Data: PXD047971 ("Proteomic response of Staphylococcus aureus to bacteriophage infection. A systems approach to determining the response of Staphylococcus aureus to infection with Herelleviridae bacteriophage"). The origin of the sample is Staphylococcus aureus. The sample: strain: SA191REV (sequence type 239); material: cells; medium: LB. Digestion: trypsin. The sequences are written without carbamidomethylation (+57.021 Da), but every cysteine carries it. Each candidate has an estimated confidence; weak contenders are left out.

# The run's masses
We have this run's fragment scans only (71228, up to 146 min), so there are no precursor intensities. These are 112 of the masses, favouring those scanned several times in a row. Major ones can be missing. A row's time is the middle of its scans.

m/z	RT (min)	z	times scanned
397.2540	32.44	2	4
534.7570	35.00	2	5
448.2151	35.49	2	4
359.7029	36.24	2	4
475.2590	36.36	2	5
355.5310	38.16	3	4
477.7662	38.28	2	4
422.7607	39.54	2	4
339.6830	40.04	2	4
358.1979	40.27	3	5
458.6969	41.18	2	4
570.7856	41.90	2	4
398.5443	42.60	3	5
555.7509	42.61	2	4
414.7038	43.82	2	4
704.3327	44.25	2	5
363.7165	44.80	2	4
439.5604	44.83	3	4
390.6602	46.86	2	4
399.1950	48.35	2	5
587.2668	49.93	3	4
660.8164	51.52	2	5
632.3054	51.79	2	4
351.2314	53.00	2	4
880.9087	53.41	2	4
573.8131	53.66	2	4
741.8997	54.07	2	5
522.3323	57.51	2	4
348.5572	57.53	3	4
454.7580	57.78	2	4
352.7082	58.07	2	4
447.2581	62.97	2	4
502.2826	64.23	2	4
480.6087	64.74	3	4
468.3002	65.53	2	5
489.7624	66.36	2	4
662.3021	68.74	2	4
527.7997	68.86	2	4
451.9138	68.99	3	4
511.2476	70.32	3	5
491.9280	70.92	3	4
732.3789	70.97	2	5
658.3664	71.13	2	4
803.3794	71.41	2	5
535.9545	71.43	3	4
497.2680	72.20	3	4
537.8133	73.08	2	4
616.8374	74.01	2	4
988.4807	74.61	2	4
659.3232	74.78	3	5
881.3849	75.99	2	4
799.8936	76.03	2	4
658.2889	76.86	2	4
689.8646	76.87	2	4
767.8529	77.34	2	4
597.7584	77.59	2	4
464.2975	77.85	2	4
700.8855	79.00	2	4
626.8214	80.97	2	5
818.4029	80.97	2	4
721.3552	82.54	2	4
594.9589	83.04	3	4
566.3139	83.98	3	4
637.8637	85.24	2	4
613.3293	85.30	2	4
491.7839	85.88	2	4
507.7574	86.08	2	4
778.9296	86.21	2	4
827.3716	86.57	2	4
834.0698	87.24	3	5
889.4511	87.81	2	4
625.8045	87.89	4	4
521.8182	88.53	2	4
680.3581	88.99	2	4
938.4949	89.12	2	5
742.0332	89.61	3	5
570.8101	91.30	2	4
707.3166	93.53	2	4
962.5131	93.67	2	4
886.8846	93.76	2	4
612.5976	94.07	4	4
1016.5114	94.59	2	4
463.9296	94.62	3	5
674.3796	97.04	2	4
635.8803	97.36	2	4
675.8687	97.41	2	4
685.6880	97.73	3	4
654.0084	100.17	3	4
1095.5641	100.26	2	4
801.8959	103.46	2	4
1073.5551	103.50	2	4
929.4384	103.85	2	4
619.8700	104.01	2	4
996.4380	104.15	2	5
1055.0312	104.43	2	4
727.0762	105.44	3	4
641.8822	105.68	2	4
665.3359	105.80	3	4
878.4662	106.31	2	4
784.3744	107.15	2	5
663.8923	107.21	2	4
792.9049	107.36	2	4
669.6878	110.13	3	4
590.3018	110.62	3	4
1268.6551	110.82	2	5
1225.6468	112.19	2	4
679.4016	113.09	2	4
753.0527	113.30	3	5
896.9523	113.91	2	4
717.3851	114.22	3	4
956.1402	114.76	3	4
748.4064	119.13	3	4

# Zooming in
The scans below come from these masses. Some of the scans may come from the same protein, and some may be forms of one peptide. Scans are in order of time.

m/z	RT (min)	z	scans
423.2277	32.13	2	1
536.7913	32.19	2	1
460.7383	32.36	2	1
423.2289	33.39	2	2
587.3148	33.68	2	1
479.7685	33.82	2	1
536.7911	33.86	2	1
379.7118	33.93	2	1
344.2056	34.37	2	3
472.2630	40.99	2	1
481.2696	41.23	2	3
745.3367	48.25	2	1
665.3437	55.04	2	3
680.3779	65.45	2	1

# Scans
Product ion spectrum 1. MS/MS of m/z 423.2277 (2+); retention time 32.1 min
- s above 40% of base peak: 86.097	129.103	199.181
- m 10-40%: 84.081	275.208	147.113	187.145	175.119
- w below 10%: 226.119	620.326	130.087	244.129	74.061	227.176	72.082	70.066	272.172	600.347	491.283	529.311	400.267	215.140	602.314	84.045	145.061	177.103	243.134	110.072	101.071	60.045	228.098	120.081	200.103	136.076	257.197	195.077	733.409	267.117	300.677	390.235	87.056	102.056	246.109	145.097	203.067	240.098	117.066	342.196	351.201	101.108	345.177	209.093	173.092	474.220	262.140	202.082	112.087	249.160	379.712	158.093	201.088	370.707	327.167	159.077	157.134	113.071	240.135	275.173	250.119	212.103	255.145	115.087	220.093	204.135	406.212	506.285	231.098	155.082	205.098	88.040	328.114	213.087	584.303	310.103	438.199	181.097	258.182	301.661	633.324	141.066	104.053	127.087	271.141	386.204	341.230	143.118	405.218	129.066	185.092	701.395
Top candidate: SGTAEKPR (0.90)
From: Large ribosomal subunit protein uL18 (rplR, Q99S37)
Explained peaks: 60.045 a1, 70.066 immonium P, 74.061 immonium T, 84.045 immonium E-H2O, 84.081 immonium K-NH3, 101.108 immonium K, 102.056 immonium E, 112.087 immonium R-NH3, 117.066 a2, 145.061 b2, 158.093 y1-NH3, 175.119 y1, 228.098 b3-H2O, 246.109 b3, 255.145 y2-NH3, 272.172 y2, 300.677 y5(2+), 327.167 b7-H2O(2+), 342.196 y6-H2O(2+), 351.201 y6(2+), 370.707 y7-H2O(2+), 379.712 y7(2+), 400.267 y3, 529.311 y4, 600.347 y5, 701.395 y6

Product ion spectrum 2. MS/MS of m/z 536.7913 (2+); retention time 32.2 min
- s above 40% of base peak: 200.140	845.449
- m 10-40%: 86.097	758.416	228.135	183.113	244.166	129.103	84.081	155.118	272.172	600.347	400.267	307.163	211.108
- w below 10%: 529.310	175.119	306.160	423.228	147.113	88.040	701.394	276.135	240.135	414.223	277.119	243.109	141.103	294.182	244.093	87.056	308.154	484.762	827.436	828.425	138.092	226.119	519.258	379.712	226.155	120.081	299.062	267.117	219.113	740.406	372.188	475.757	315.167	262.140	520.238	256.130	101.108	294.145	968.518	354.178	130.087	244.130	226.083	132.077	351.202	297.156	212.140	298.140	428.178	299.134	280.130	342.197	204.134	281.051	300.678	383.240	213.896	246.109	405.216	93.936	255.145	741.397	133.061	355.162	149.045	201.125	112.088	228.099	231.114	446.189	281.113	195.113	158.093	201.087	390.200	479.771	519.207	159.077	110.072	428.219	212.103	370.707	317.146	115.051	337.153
Relative to scan 1, this peptide measures about 227.13 Da heavier. The peaks in common include scan 1's y2, y3, y4, y5, y5(2+), y6, y6(2+) and y7(2+). Shifted by that mass: scan 1's b2 to 372.188 (b4 here).
Top candidate: NLSGTAEKPR (0.99)
From: Large ribosomal subunit protein uL18 (rplR, Q99S37)
Explained peaks: 84.081 immonium K-NH3, 86.097 immonium L/I, 87.056 a1, 101.108 immonium K, 112.088 immonium R-NH3, 158.093 y1-NH3, 159.077 int(GT), 175.119 y1, 183.113 int(LS-H2O), 200.140 a2, 201.087 int(AE), 201.125 int(LS), 211.108 b2-NH3, 226.155 int(KP), 228.099 int(SGT-H2O), 228.135 b2, 246.109 int(SGT), 255.145 y2-NH3, 272.172 y2, 297.156 b3-H2O, 298.140 b3-NH3, 300.678 y5(2+), 315.167 b3, 317.146 int(SGTA), 342.197 y6-H2O(2+), 351.202 y6(2+), 354.178 b4-H2O, 355.162 b4-NH3, 370.707 y7-H2O(2+), 372.188 b4, 379.712 y7(2+), 383.240 y3-NH3, 400.267 y3, 414.223 y8-H2O(2+), 423.228 y8(2+), 479.771 y9(2+), 529.310 y4, 600.347 y5, 701.394 y6, 740.406 y7-H2O, 741.397 y7-NH3, 758.416 y7, 827.436 y8-H2O, 828.425 y8-NH3, 845.449 y8

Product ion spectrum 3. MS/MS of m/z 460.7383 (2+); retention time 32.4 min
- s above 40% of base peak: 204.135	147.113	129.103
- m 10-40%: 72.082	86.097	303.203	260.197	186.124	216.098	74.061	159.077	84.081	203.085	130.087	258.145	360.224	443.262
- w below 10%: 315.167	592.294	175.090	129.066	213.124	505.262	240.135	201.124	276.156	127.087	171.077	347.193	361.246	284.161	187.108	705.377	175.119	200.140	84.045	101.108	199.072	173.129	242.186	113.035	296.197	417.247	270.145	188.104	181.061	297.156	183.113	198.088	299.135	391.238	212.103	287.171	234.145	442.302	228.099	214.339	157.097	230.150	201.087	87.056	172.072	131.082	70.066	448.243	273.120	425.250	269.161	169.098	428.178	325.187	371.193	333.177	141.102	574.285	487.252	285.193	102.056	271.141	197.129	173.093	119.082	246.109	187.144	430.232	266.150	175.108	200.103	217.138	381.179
Top candidate: TNLSGTAEK (0.99)
From: Large ribosomal subunit protein uL18 (rplR, Q99S37)
Explained peaks: 74.061 a1, 84.045 immonium E-H2O, 84.081 immonium K-NH3, 86.097 immonium L/I, 87.056 immonium N, 101.108 immonium K, 102.056 immonium E, 129.103 y1-H2O, 130.087 y1-NH3, 147.113 y1, 188.104 a2, 198.088 b2-H2O, 199.072 b2-NH3, 216.098 b2, 228.099 int(SGT-H2O), 246.109 int(SGT), 258.145 y2-H2O, 276.156 y2, 297.156 int(NLS-H2O), 315.167 int(NLS), 347.193 y3, 430.232 y4-H2O, 448.243 y4, 487.252 y5-H2O, 505.262 y5, 574.285 b6, 592.294 y6, 705.377 y7

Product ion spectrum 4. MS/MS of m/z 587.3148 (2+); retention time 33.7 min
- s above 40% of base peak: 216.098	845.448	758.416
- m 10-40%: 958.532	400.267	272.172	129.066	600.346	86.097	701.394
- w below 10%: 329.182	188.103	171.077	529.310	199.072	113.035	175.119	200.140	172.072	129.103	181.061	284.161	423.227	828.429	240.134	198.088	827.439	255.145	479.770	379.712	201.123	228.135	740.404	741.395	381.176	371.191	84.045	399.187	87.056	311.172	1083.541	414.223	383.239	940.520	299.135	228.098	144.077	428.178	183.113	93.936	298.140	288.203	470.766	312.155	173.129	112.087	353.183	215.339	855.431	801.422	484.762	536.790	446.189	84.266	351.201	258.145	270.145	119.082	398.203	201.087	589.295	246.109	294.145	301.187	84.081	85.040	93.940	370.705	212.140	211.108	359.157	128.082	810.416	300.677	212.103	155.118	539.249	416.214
Compared with scan 2, the neutral mass is about 101.05 Da heavier. The peaks in common include that scan's y5(2+), y6, y6(2+), y7, y7(2+), y8, y8(2+) and y9(2+). Moved by the same mass: that scan's b2 to 329.182 (b3 here), b3 to 416.214 (b4 here).
Top candidate: TNLSGTAEKPR (0.99)
From: Large ribosomal subunit protein uL18 (rplR, Q99S37)
Explained peaks: 84.045 immonium E-H2O, 84.081 immonium K-NH3, 86.097 immonium L/I, 87.056 immonium N, 112.087 immonium R-NH3, 173.129 int(LS-CO), 175.119 y1, 183.113 int(LS-H2O), 188.103 a2, 198.088 b2-H2O, 199.072 b2-NH3, 200.140 int(NL-CO), 201.087 int(AE), 201.123 int(LS), 216.098 b2, 228.098 int(SGT-H2O), 228.135 int(NL), 240.134 int(EK-H2O), 246.109 int(SGT), 255.145 y2-NH3, 258.145 int(EK), 272.172 y2, 300.677 y5(2+), 301.187 a3, 311.172 b3-H2O, 312.155 b3-NH3, 329.182 b3, 351.201 y6(2+), 359.157 int(GTAE), 370.705 y7-H2O(2+), 379.712 y7(2+), 383.239 y3-NH3, 398.203 b4-H2O, 399.187 b4-NH3, 400.267 y3, 414.223 y8-H2O(2+), 416.214 b4, 423.227 y8(2+), 470.766 y9-H2O(2+), 479.770 y9(2+), 529.310 y4, 536.790 y10(2+), 600.346 y5, 701.394 y6, 740.404 y7-H2O, 741.395 y7-NH3, 758.416 y7, 827.439 y8-H2O, 828.429 y8-NH3, 845.448 y8, 940.520 y9-H2O, 958.532 y9

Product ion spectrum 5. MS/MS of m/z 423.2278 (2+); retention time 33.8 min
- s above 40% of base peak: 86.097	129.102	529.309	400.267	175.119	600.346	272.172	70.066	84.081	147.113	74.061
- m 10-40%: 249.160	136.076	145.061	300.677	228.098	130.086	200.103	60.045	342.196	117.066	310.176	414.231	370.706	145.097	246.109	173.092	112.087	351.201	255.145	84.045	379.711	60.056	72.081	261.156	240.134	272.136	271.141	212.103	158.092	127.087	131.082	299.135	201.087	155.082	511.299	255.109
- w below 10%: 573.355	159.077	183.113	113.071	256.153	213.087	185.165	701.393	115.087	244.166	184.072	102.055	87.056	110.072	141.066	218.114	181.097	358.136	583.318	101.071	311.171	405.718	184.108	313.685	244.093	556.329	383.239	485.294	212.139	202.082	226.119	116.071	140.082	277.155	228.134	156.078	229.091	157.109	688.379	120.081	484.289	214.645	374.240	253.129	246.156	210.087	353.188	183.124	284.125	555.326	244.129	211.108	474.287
Same precursor as scan 1, but 2 min later. The peaks in common include that scan's y2, y3, y4, y5, y5(2+), y6, y6(2+) and y7(2+).
Top candidate: SGTAEKPR (0.99)
From: Large ribosomal subunit protein uL18 (rplR, Q99S37)
Explained peaks: 60.045 a1, 70.066 immonium P, 74.061 immonium T, 84.045 immonium E-H2O, 84.081 immonium K-NH3, 102.055 immonium E, 112.087 immonium R-NH3, 117.066 a2, 131.082 int(GT-CO), 141.066 int(GT-H2O), 145.061 b2, 145.097 int(TA-CO), 155.082 int(TA-H2O), 157.109 y1-H2O, 158.092 y1-NH3, 159.077 int(GT), 173.092 int(TA), 175.119 y1, 201.087 int(AE), 218.114 a3, 228.098 b3-H2O, 246.109 b3, 255.145 y2-NH3, 256.153 y4-H2O(2+), 272.172 y2, 299.135 b4-H2O, 300.677 y5(2+), 342.196 y6-H2O(2+), 351.201 y6(2+), 370.706 y7-H2O(2+), 379.711 y7(2+), 383.239 y3-NH3, 400.267 y3, 511.299 y4-H2O, 529.309 y4, 583.318 y5-NH3, 600.346 y5, 701.393 y6

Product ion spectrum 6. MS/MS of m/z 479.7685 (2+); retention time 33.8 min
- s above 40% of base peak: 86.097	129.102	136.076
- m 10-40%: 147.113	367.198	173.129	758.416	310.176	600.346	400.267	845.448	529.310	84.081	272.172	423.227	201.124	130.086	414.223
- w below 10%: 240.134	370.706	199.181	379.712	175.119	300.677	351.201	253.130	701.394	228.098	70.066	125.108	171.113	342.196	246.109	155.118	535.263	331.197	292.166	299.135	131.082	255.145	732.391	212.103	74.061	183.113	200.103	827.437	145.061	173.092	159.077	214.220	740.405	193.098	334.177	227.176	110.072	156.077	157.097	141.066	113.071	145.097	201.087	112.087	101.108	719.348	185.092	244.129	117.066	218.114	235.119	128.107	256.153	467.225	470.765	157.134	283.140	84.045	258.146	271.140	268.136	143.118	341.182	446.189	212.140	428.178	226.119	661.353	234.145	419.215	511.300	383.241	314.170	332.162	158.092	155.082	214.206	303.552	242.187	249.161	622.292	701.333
Against scan 5, the neutral mass is about 113.08 Da heavier. Shared peaks include that scan's y2, y3, y4, y5, y5(2+), y6, y6(2+) and y7(2+). Shifted by that mass: scan 5's b2 to 258.146 (b3 here).
Top candidate: LSGTAEKPR (0.99)
From: Large ribosomal subunit protein uL18 (rplR, Q99S37)
Explained peaks: 70.066 immonium P, 74.061 immonium T, 84.045 immonium E-H2O, 84.081 immonium K-NH3, 86.097 immonium L/I, 101.108 immonium K, 112.087 immonium R-NH3, 117.066 int(SG-CO), 131.082 int(GT-CO), 141.066 int(GT-H2O), 145.061 int(SG), 145.097 int(TA-CO), 155.082 int(TA-H2O), 158.092 y1-NH3, 159.077 int(GT), 173.092 int(TA), 173.129 a2, 175.119 y1, 183.113 b2-H2O, 201.087 int(AE), 201.124 b2, 228.098 int(SGT-H2O), 240.134 b3-H2O, 246.109 int(SGT), 255.145 y2-NH3, 256.153 y4-H2O(2+), 258.146 b3, 272.172 y2, 292.166 y5-NH3(2+), 300.677 y5(2+), 341.182 b4-H2O, 342.196 y6-H2O(2+), 351.201 y6(2+), 370.706 y7-H2O(2+), 379.712 y7(2+), 383.241 y3-NH3, 400.267 y3, 414.223 y8-H2O(2+), 423.227 y8(2+), 470.765 parent-H2O(2+), 511.300 y4-H2O, 529.310 y4, 600.346 y5, 701.394 y6, 740.405 y7-H2O, 758.416 y7, 827.437 y8-H2O, 845.448 y8

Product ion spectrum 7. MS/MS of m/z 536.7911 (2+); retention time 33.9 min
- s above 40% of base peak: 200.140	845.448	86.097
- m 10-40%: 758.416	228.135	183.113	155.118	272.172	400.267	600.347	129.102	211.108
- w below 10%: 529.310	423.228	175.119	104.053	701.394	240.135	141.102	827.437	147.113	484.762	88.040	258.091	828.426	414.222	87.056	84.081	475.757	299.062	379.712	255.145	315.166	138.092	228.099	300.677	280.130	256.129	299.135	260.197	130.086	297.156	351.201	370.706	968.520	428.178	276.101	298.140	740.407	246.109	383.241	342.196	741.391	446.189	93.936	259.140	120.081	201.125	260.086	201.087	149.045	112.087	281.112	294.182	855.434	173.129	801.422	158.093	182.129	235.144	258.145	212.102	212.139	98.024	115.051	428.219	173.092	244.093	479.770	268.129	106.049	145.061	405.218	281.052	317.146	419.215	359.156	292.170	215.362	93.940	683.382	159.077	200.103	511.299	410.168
The same precursor as scan 2, but 2 min later. Recurring here: that scan's y5(2+), y6, y6(2+), y7, y7(2+), y8, y8(2+) and y9(2+).
Top candidate: NLSGTAEKPR (0.99)
From: Large ribosomal subunit protein uL18 (rplR, Q99S37)
Explained peaks: 84.081 immonium K-NH3, 86.097 immonium L/I, 87.056 a1, 112.087 immonium R-NH3, 145.061 int(SG), 158.093 y1-NH3, 159.077 int(GT), 173.092 int(TA), 173.129 int(LS-CO), 175.119 y1, 183.113 int(LS-H2O), 200.140 a2, 201.087 int(AE), 201.125 int(LS), 211.108 b2-NH3, 228.099 int(SGT-H2O), 228.135 b2, 240.135 int(EK-H2O), 246.109 int(SGT), 255.145 y2-NH3, 258.145 int(EK), 272.172 y2, 297.156 b3-H2O, 298.140 b3-NH3, 300.677 y5(2+), 315.166 b3, 317.146 int(SGTA), 342.196 y6-H2O(2+), 351.201 y6(2+), 359.156 int(GTAE), 370.706 y7-H2O(2+), 379.712 y7(2+), 383.241 y3-NH3, 400.267 y3, 414.222 y8-H2O(2+), 423.228 y8(2+), 479.770 y9(2+), 511.299 y4-H2O, 529.310 y4, 600.347 y5, 683.382 y6-H2O, 701.394 y6, 740.407 y7-H2O, 741.391 y7-NH3, 758.416 y7, 827.437 y8-H2O, 828.426 y8-NH3, 845.448 y8

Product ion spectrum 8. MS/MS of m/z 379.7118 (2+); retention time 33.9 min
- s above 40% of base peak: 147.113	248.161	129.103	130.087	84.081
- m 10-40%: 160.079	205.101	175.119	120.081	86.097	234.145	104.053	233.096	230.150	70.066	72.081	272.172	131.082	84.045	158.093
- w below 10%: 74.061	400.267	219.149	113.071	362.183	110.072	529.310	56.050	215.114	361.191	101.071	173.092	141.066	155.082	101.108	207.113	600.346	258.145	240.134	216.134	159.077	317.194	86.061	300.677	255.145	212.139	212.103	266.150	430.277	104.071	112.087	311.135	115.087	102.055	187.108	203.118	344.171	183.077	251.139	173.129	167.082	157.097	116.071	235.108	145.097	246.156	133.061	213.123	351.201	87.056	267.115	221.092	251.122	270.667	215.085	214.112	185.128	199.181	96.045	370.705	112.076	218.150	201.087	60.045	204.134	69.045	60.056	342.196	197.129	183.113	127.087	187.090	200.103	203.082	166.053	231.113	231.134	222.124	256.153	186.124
Compared with scan 1, the neutral mass is about 87.03 Da lighter. The peaks in common include scan 1's y1, y2, y3, y4, y5, y5(2+) and y6(2+). Shifted by that mass: scan 1's b3 to 159.077 (b2 here).
Top candidate: GTAEKPR (0.99)
From: Large ribosomal subunit protein uL18 (rplR, Q99S37)
Explained peaks: 70.066 immonium P, 74.061 immonium T, 84.045 immonium E-H2O, 84.081 immonium K-NH3, 101.108 immonium K, 102.055 immonium E, 112.087 immonium R-NH3, 131.082 a2, 141.066 b2-H2O, 158.093 y1-NH3, 159.077 b2, 175.119 y1, 212.103 b3-H2O, 255.145 y2-NH3, 256.153 y4-H2O(2+), 272.172 y2, 300.677 y5(2+), 342.196 y6-H2O(2+), 351.201 y6(2+), 370.705 parent-H2O(2+), 400.267 y3, 529.310 y4, 600.346 y5

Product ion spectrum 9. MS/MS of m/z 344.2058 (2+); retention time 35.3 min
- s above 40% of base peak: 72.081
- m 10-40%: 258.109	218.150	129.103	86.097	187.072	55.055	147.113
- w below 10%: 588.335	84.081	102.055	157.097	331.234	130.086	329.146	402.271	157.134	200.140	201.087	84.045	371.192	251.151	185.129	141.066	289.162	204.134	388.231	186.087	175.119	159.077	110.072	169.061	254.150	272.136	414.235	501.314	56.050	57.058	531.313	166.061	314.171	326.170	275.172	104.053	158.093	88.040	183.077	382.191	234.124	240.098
Top candidate: VGEAIAK (0.99)
From: Large ribosomal subunit protein uL18 (rplR, Q99S37)
Explained peaks: 72.081 immonium V, 84.045 immonium E-H2O, 84.081 immonium K-NH3, 86.097 immonium L/I, 102.055 immonium E, 129.103 a2, 130.086 y1-NH3, 147.113 y1, 157.097 b2, 157.134 int(AI-CO), 159.077 int(GE-CO), 169.061 int(GE-H2O), 183.077 int(EA-H2O), 185.129 int(AI), 187.072 int(GE), 200.140 y2-H2O, 201.087 int(EA), 218.150 y2, 240.098 int(GEA-H2O), 258.109 int(GEA), 314.171 int(EAI), 331.234 y3, 371.192 int(GEAI), 402.271 y4, 531.313 y5, 588.335 y6

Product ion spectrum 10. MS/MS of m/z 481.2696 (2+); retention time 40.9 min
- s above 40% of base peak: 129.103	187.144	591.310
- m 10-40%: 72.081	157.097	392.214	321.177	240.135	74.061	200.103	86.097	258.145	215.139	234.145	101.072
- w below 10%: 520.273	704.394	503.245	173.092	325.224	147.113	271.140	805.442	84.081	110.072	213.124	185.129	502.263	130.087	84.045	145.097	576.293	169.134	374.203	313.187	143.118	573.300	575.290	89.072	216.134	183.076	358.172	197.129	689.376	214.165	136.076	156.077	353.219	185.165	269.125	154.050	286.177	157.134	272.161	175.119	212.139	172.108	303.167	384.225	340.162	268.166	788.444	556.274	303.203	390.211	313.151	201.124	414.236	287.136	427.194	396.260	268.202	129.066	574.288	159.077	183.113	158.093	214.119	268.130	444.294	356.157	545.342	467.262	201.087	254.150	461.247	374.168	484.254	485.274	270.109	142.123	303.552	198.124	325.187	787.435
Top candidate: GVTLAQASSK (0.99)
From: Large ribosomal subunit protein uL18 (rplR, Q99S37)
Explained peaks: 72.081 immonium V, 74.061 immonium T, 84.045 immonium Q-NH3, 84.081 immonium K-NH3, 86.097 immonium L/I, 101.072 immonium Q, 129.103 a2, 130.087 y1-NH3, 147.113 y1, 157.097 b2, 157.134 int(LA-CO), 159.077 int(AS), 172.108 int(AQ-CO), 183.113 int(VT-H2O), 185.129 int(LA), 187.144 int(TL-CO), 197.129 int(TL-H2O), 200.103 int(AQ), 201.124 int(VT), 215.139 int(TL), 216.134 y2-H2O, 234.145 y2, 240.135 b3-H2O, 258.145 b3, 268.166 int(TLA-H2O), 269.125 int(QAS-H2O), 271.140 int(AQA), 286.177 int(TLA), 287.136 int(QAS), 303.167 y3-H2O, 313.187 int(LAQ), 321.177 y3, 353.219 b4-H2O, 358.172 int(AQAS), 374.168 int(QASS), 374.203 y4-H2O, 384.225 int(LAQA), 392.214 y4, 414.236 int(TLAQ), 502.263 y5-H2O, 503.245 y5-NH3, 520.273 y5, 573.300 y6-H2O, 574.288 y6-NH3, 591.310 y6, 704.394 y7, 787.435 y8-H2O, 805.442 y8

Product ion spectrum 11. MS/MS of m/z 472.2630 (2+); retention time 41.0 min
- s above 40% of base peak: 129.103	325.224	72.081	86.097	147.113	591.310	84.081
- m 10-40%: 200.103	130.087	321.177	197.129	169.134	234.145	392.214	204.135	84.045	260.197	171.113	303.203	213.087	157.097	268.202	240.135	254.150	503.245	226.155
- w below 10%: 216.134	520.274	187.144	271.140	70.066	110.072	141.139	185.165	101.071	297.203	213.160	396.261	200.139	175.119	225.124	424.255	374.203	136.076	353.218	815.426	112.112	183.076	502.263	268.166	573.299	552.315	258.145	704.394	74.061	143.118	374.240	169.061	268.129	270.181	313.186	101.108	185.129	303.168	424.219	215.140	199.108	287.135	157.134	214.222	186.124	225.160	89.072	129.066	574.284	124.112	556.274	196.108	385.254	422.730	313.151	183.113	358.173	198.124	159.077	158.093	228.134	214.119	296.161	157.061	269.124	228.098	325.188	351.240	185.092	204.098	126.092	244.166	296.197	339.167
Compared with scan 10, the neutral mass is about 18.01 Da lighter. Recurring here: that scan's b2, y1, y2, y3, y4, y5, y6 and y7. Shifted by that mass: scan 10's b3 to 240.135.
Top candidate: GVT(-h2o)LAQASSK (0.90)
From: Large ribosomal subunit protein uL18 (rplR, Q99S37)
Explained peaks: 72.081 immonium V, 84.045 immonium Q-NH3, 84.081 immonium K-NH3, 86.097 immonium L/I, 101.071 immonium Q, 101.108 immonium K, 129.103 a2, 130.087 y1-NH3, 147.113 y1, 157.097 b2, 157.134 int(LA-CO), 159.077 int(AS), 169.134 int(T(-h2o)L-CO), 183.113 int(VT(-h2o)), 185.129 int(LA), 197.129 int(T(-h2o)L), 200.103 int(AQ), 216.134 y2-H2O, 234.145 y2, 240.135 b3, 268.166 int(T(-h2o)LA), 269.124 int(QAS-H2O), 271.140 int(AQA), 287.135 int(QAS), 296.161 y6(2+), 296.197 int(VT(-h2o)L), 303.168 y3-H2O, 313.186 int(LAQ), 321.177 y3, 325.224 a4, 353.218 b4, 358.173 int(AQAS), 374.203 y4-H2O, 392.214 y4, 396.261 a5, 424.255 b5, 502.263 y5-H2O, 503.245 y5-NH3, 520.274 y5, 552.315 b6, 573.299 y6-H2O, 574.284 y6-NH3, 591.310 y6, 704.394 y7

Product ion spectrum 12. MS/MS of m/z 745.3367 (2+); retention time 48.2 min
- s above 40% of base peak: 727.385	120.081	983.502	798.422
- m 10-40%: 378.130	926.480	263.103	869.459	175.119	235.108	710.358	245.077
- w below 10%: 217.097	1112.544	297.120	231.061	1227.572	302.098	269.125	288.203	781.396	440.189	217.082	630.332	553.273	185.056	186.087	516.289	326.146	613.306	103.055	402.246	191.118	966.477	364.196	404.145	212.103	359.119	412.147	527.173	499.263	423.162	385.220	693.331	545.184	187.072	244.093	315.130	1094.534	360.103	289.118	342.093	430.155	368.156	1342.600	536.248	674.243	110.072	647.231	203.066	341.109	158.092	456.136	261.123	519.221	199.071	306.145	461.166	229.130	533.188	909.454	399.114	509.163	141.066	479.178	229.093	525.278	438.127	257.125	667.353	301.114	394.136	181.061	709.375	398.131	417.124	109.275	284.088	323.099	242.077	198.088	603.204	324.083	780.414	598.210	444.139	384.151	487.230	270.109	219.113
Top candidate: FDDEGGAAPNNNLR (0.99)
From: Staphylococcal protein (AS572_09850, A0A4T9WQT6)
Explained peaks: 120.081 immonium F, 158.092 y1-NH3, 175.119 y1, 186.087 int(GGA), 187.072 int(EG), 203.066 int(DD-CO), 212.103 int(PN), 217.082 int(DE-CO), 229.093 int(NN), 231.061 int(DD), 235.108 a2, 244.093 int(EGG), 245.077 int(DE), 257.125 int(GGAA), 263.103 b2, 284.088 int(DEG-H2O), 288.203 y2, 302.098 int(DEG), 315.130 int(EGGA), 326.146 int(PNN), 342.093 int(DDE-H2O), 359.119 int(DEGG), 360.103 int(DDE), 378.130 b3, 385.220 y3-NH3, 402.246 y3, 417.124 int(DDEG), 440.189 int(PNNN), 499.263 y4-NH3, 516.289 y4, 553.273 int(PNNNL), 603.204 b6-H2O, 613.306 y5-NH3, 630.332 y5, 674.243 b7-H2O, 710.358 y6-NH3, 727.385 y6, 781.396 y7-NH3, 798.422 y7, 869.459 y8, 909.454 y9-NH3, 926.480 y9, 966.477 y10-NH3, 983.502 y10, 1094.534 y11-H2O, 1112.544 y11, 1227.572 y12, 1342.600 y13

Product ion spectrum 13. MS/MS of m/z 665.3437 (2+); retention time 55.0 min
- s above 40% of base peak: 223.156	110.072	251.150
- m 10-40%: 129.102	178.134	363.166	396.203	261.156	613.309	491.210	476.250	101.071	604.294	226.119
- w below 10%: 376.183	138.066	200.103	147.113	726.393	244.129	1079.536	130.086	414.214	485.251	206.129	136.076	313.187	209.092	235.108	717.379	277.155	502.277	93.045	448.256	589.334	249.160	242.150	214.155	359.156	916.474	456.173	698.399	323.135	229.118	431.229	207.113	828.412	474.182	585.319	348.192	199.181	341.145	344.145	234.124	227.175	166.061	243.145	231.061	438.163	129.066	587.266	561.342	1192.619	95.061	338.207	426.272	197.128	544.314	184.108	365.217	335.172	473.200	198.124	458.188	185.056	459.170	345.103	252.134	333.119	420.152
Top candidate: HIYAQIIDDNK (0.99)
From: Large ribosomal subunit protein uL18 (rplR, Q99S37)
Explained peaks: 101.071 immonium Q, 110.072 immonium H, 129.102 y1-H2O, 130.086 y1-NH3, 136.076 immonium Y, 147.113 y1, 199.181 int(II-CO), 200.103 int(AQ), 207.113 int(YA-CO), 214.155 int(QI-CO), 223.156 a2, 227.175 int(II), 229.118 int(ID), 231.061 int(DD), 235.108 int(YA), 242.150 int(QI), 243.145 y2-H2O, 244.129 y2-NH3, 249.160 int(IY-CO), 251.150 b2, 261.156 y2, 277.155 int(IY), 313.187 int(AQI), 344.145 int(IDD), 345.103 int(DDN), 348.192 int(IYA), 359.156 y3-NH3, 363.166 int(YAQ), 376.183 y3, 396.203 b3-H2O, 414.214 b3, 426.272 int(AQII), 458.188 int(IDDN), 473.200 y4-H2O, 474.182 y4-NH3, 476.250 int(IYAQ), 485.251 b4, 491.210 y4, 585.319 a5, 587.266 y5-NH3, 604.294 y5, 613.309 b5, 698.399 a6, 717.379 y6, 726.393 b6, 828.412 y7-NH3, 916.474 y8, 1079.536 y9, 1192.619 y10

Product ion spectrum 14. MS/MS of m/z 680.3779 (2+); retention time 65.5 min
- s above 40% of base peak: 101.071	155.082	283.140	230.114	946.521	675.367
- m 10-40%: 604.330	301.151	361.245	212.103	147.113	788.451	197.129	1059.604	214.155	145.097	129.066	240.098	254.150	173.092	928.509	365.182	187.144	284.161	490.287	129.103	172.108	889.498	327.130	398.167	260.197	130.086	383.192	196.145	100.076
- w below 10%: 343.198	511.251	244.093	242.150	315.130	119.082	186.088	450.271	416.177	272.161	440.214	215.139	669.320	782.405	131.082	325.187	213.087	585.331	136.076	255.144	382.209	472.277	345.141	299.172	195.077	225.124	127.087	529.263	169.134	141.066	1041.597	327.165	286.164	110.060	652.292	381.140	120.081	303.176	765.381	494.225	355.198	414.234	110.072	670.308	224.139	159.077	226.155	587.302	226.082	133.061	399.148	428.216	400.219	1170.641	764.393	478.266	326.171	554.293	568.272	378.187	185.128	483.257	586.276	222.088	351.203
Top candidate: ATQLGTIANETIK (0.99)
From: Staphylococcal protein (AS572_09850, A0A4T9WQT6)
Explained peaks: 101.071 immonium Q, 129.103 y1-H2O, 130.086 y1-NH3, 131.082 int(GT-CO), 141.066 int(GT-H2O), 145.097 a2, 147.113 y1, 155.082 b2-H2O, 159.077 int(GT), 173.092 b2, 185.128 int(IA), 186.088 int(AN), 187.144 int(TI-CO), 197.129 int(TI-H2O), 212.103 int(TQ-H2O), 214.155 int(QL-CO), 215.139 int(TI), 226.082 int(NE-H2O), 230.114 int(TQ), 242.150 int(QL), 244.093 int(NE), 254.150 int(LGT-H2O), 260.197 y2, 272.161 int(LGT), 283.140 b3-H2O, 299.172 int(QLG), 301.151 b3, 315.130 int(ANE), 325.187 int(TQL-H2O), 327.130 int(NET-H2O), 343.198 int(TQL), 345.141 int(NET), 361.245 y3, 400.219 int(TQLG), 414.234 b4, 416.177 int(ANET), 428.216 int(IANE), 472.277 y4-H2O, 490.287 y4, 554.293 b6-H2O, 585.331 y11-H2O(2+), 587.302 y5-NH3, 604.330 y5, 675.367 y6, 788.451 y7, 889.498 y8, 928.509 y9-H2O, 946.521 y9, 1041.597 y10-H2O, 1059.604 y10, 1170.641 y11-NH3

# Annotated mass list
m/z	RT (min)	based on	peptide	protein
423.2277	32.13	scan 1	SGTAEKPR	rplR
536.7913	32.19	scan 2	NLSGTAEKPR	rplR
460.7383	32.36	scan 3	TNLSGTAEK	rplR
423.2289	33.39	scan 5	SGTAEKPR	rplR
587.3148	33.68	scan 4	TNLSGTAEKPR	rplR
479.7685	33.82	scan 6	LSGTAEKPR	rplR
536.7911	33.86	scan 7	NLSGTAEKPR	rplR
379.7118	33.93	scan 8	GTAEKPR	rplR
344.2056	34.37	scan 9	VGEAIAK	rplR
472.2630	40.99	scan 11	GVT(-h2o)LAQASSK	rplR
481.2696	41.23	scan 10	GVTLAQASSK	rplR
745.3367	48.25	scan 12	FDDEGGAAPNNNLR	Staphylococcal protein (A0A4T9WQT6)
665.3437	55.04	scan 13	HIYAQIIDDNK	rplR
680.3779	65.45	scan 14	ATQLGTIANETIK	Staphylococcal protein (A0A4T9WQT6)

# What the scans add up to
- Scans 1, 2, 3, 4, 5, 6, 7, 8, 9, 10, 11 and 13: 9 peptides of Large ribosomal subunit protein uL18 (rplR, Q99S37). These scans cover residues 20-30, 39-59 and 76-82 of its 119 residues.
- Scans 12 and 14: 2 peptides of Staphylococcal protein (AS572_09850, A0A4T9WQT6). These scans cover residues 53-65 and 109-122 of its 140 residues.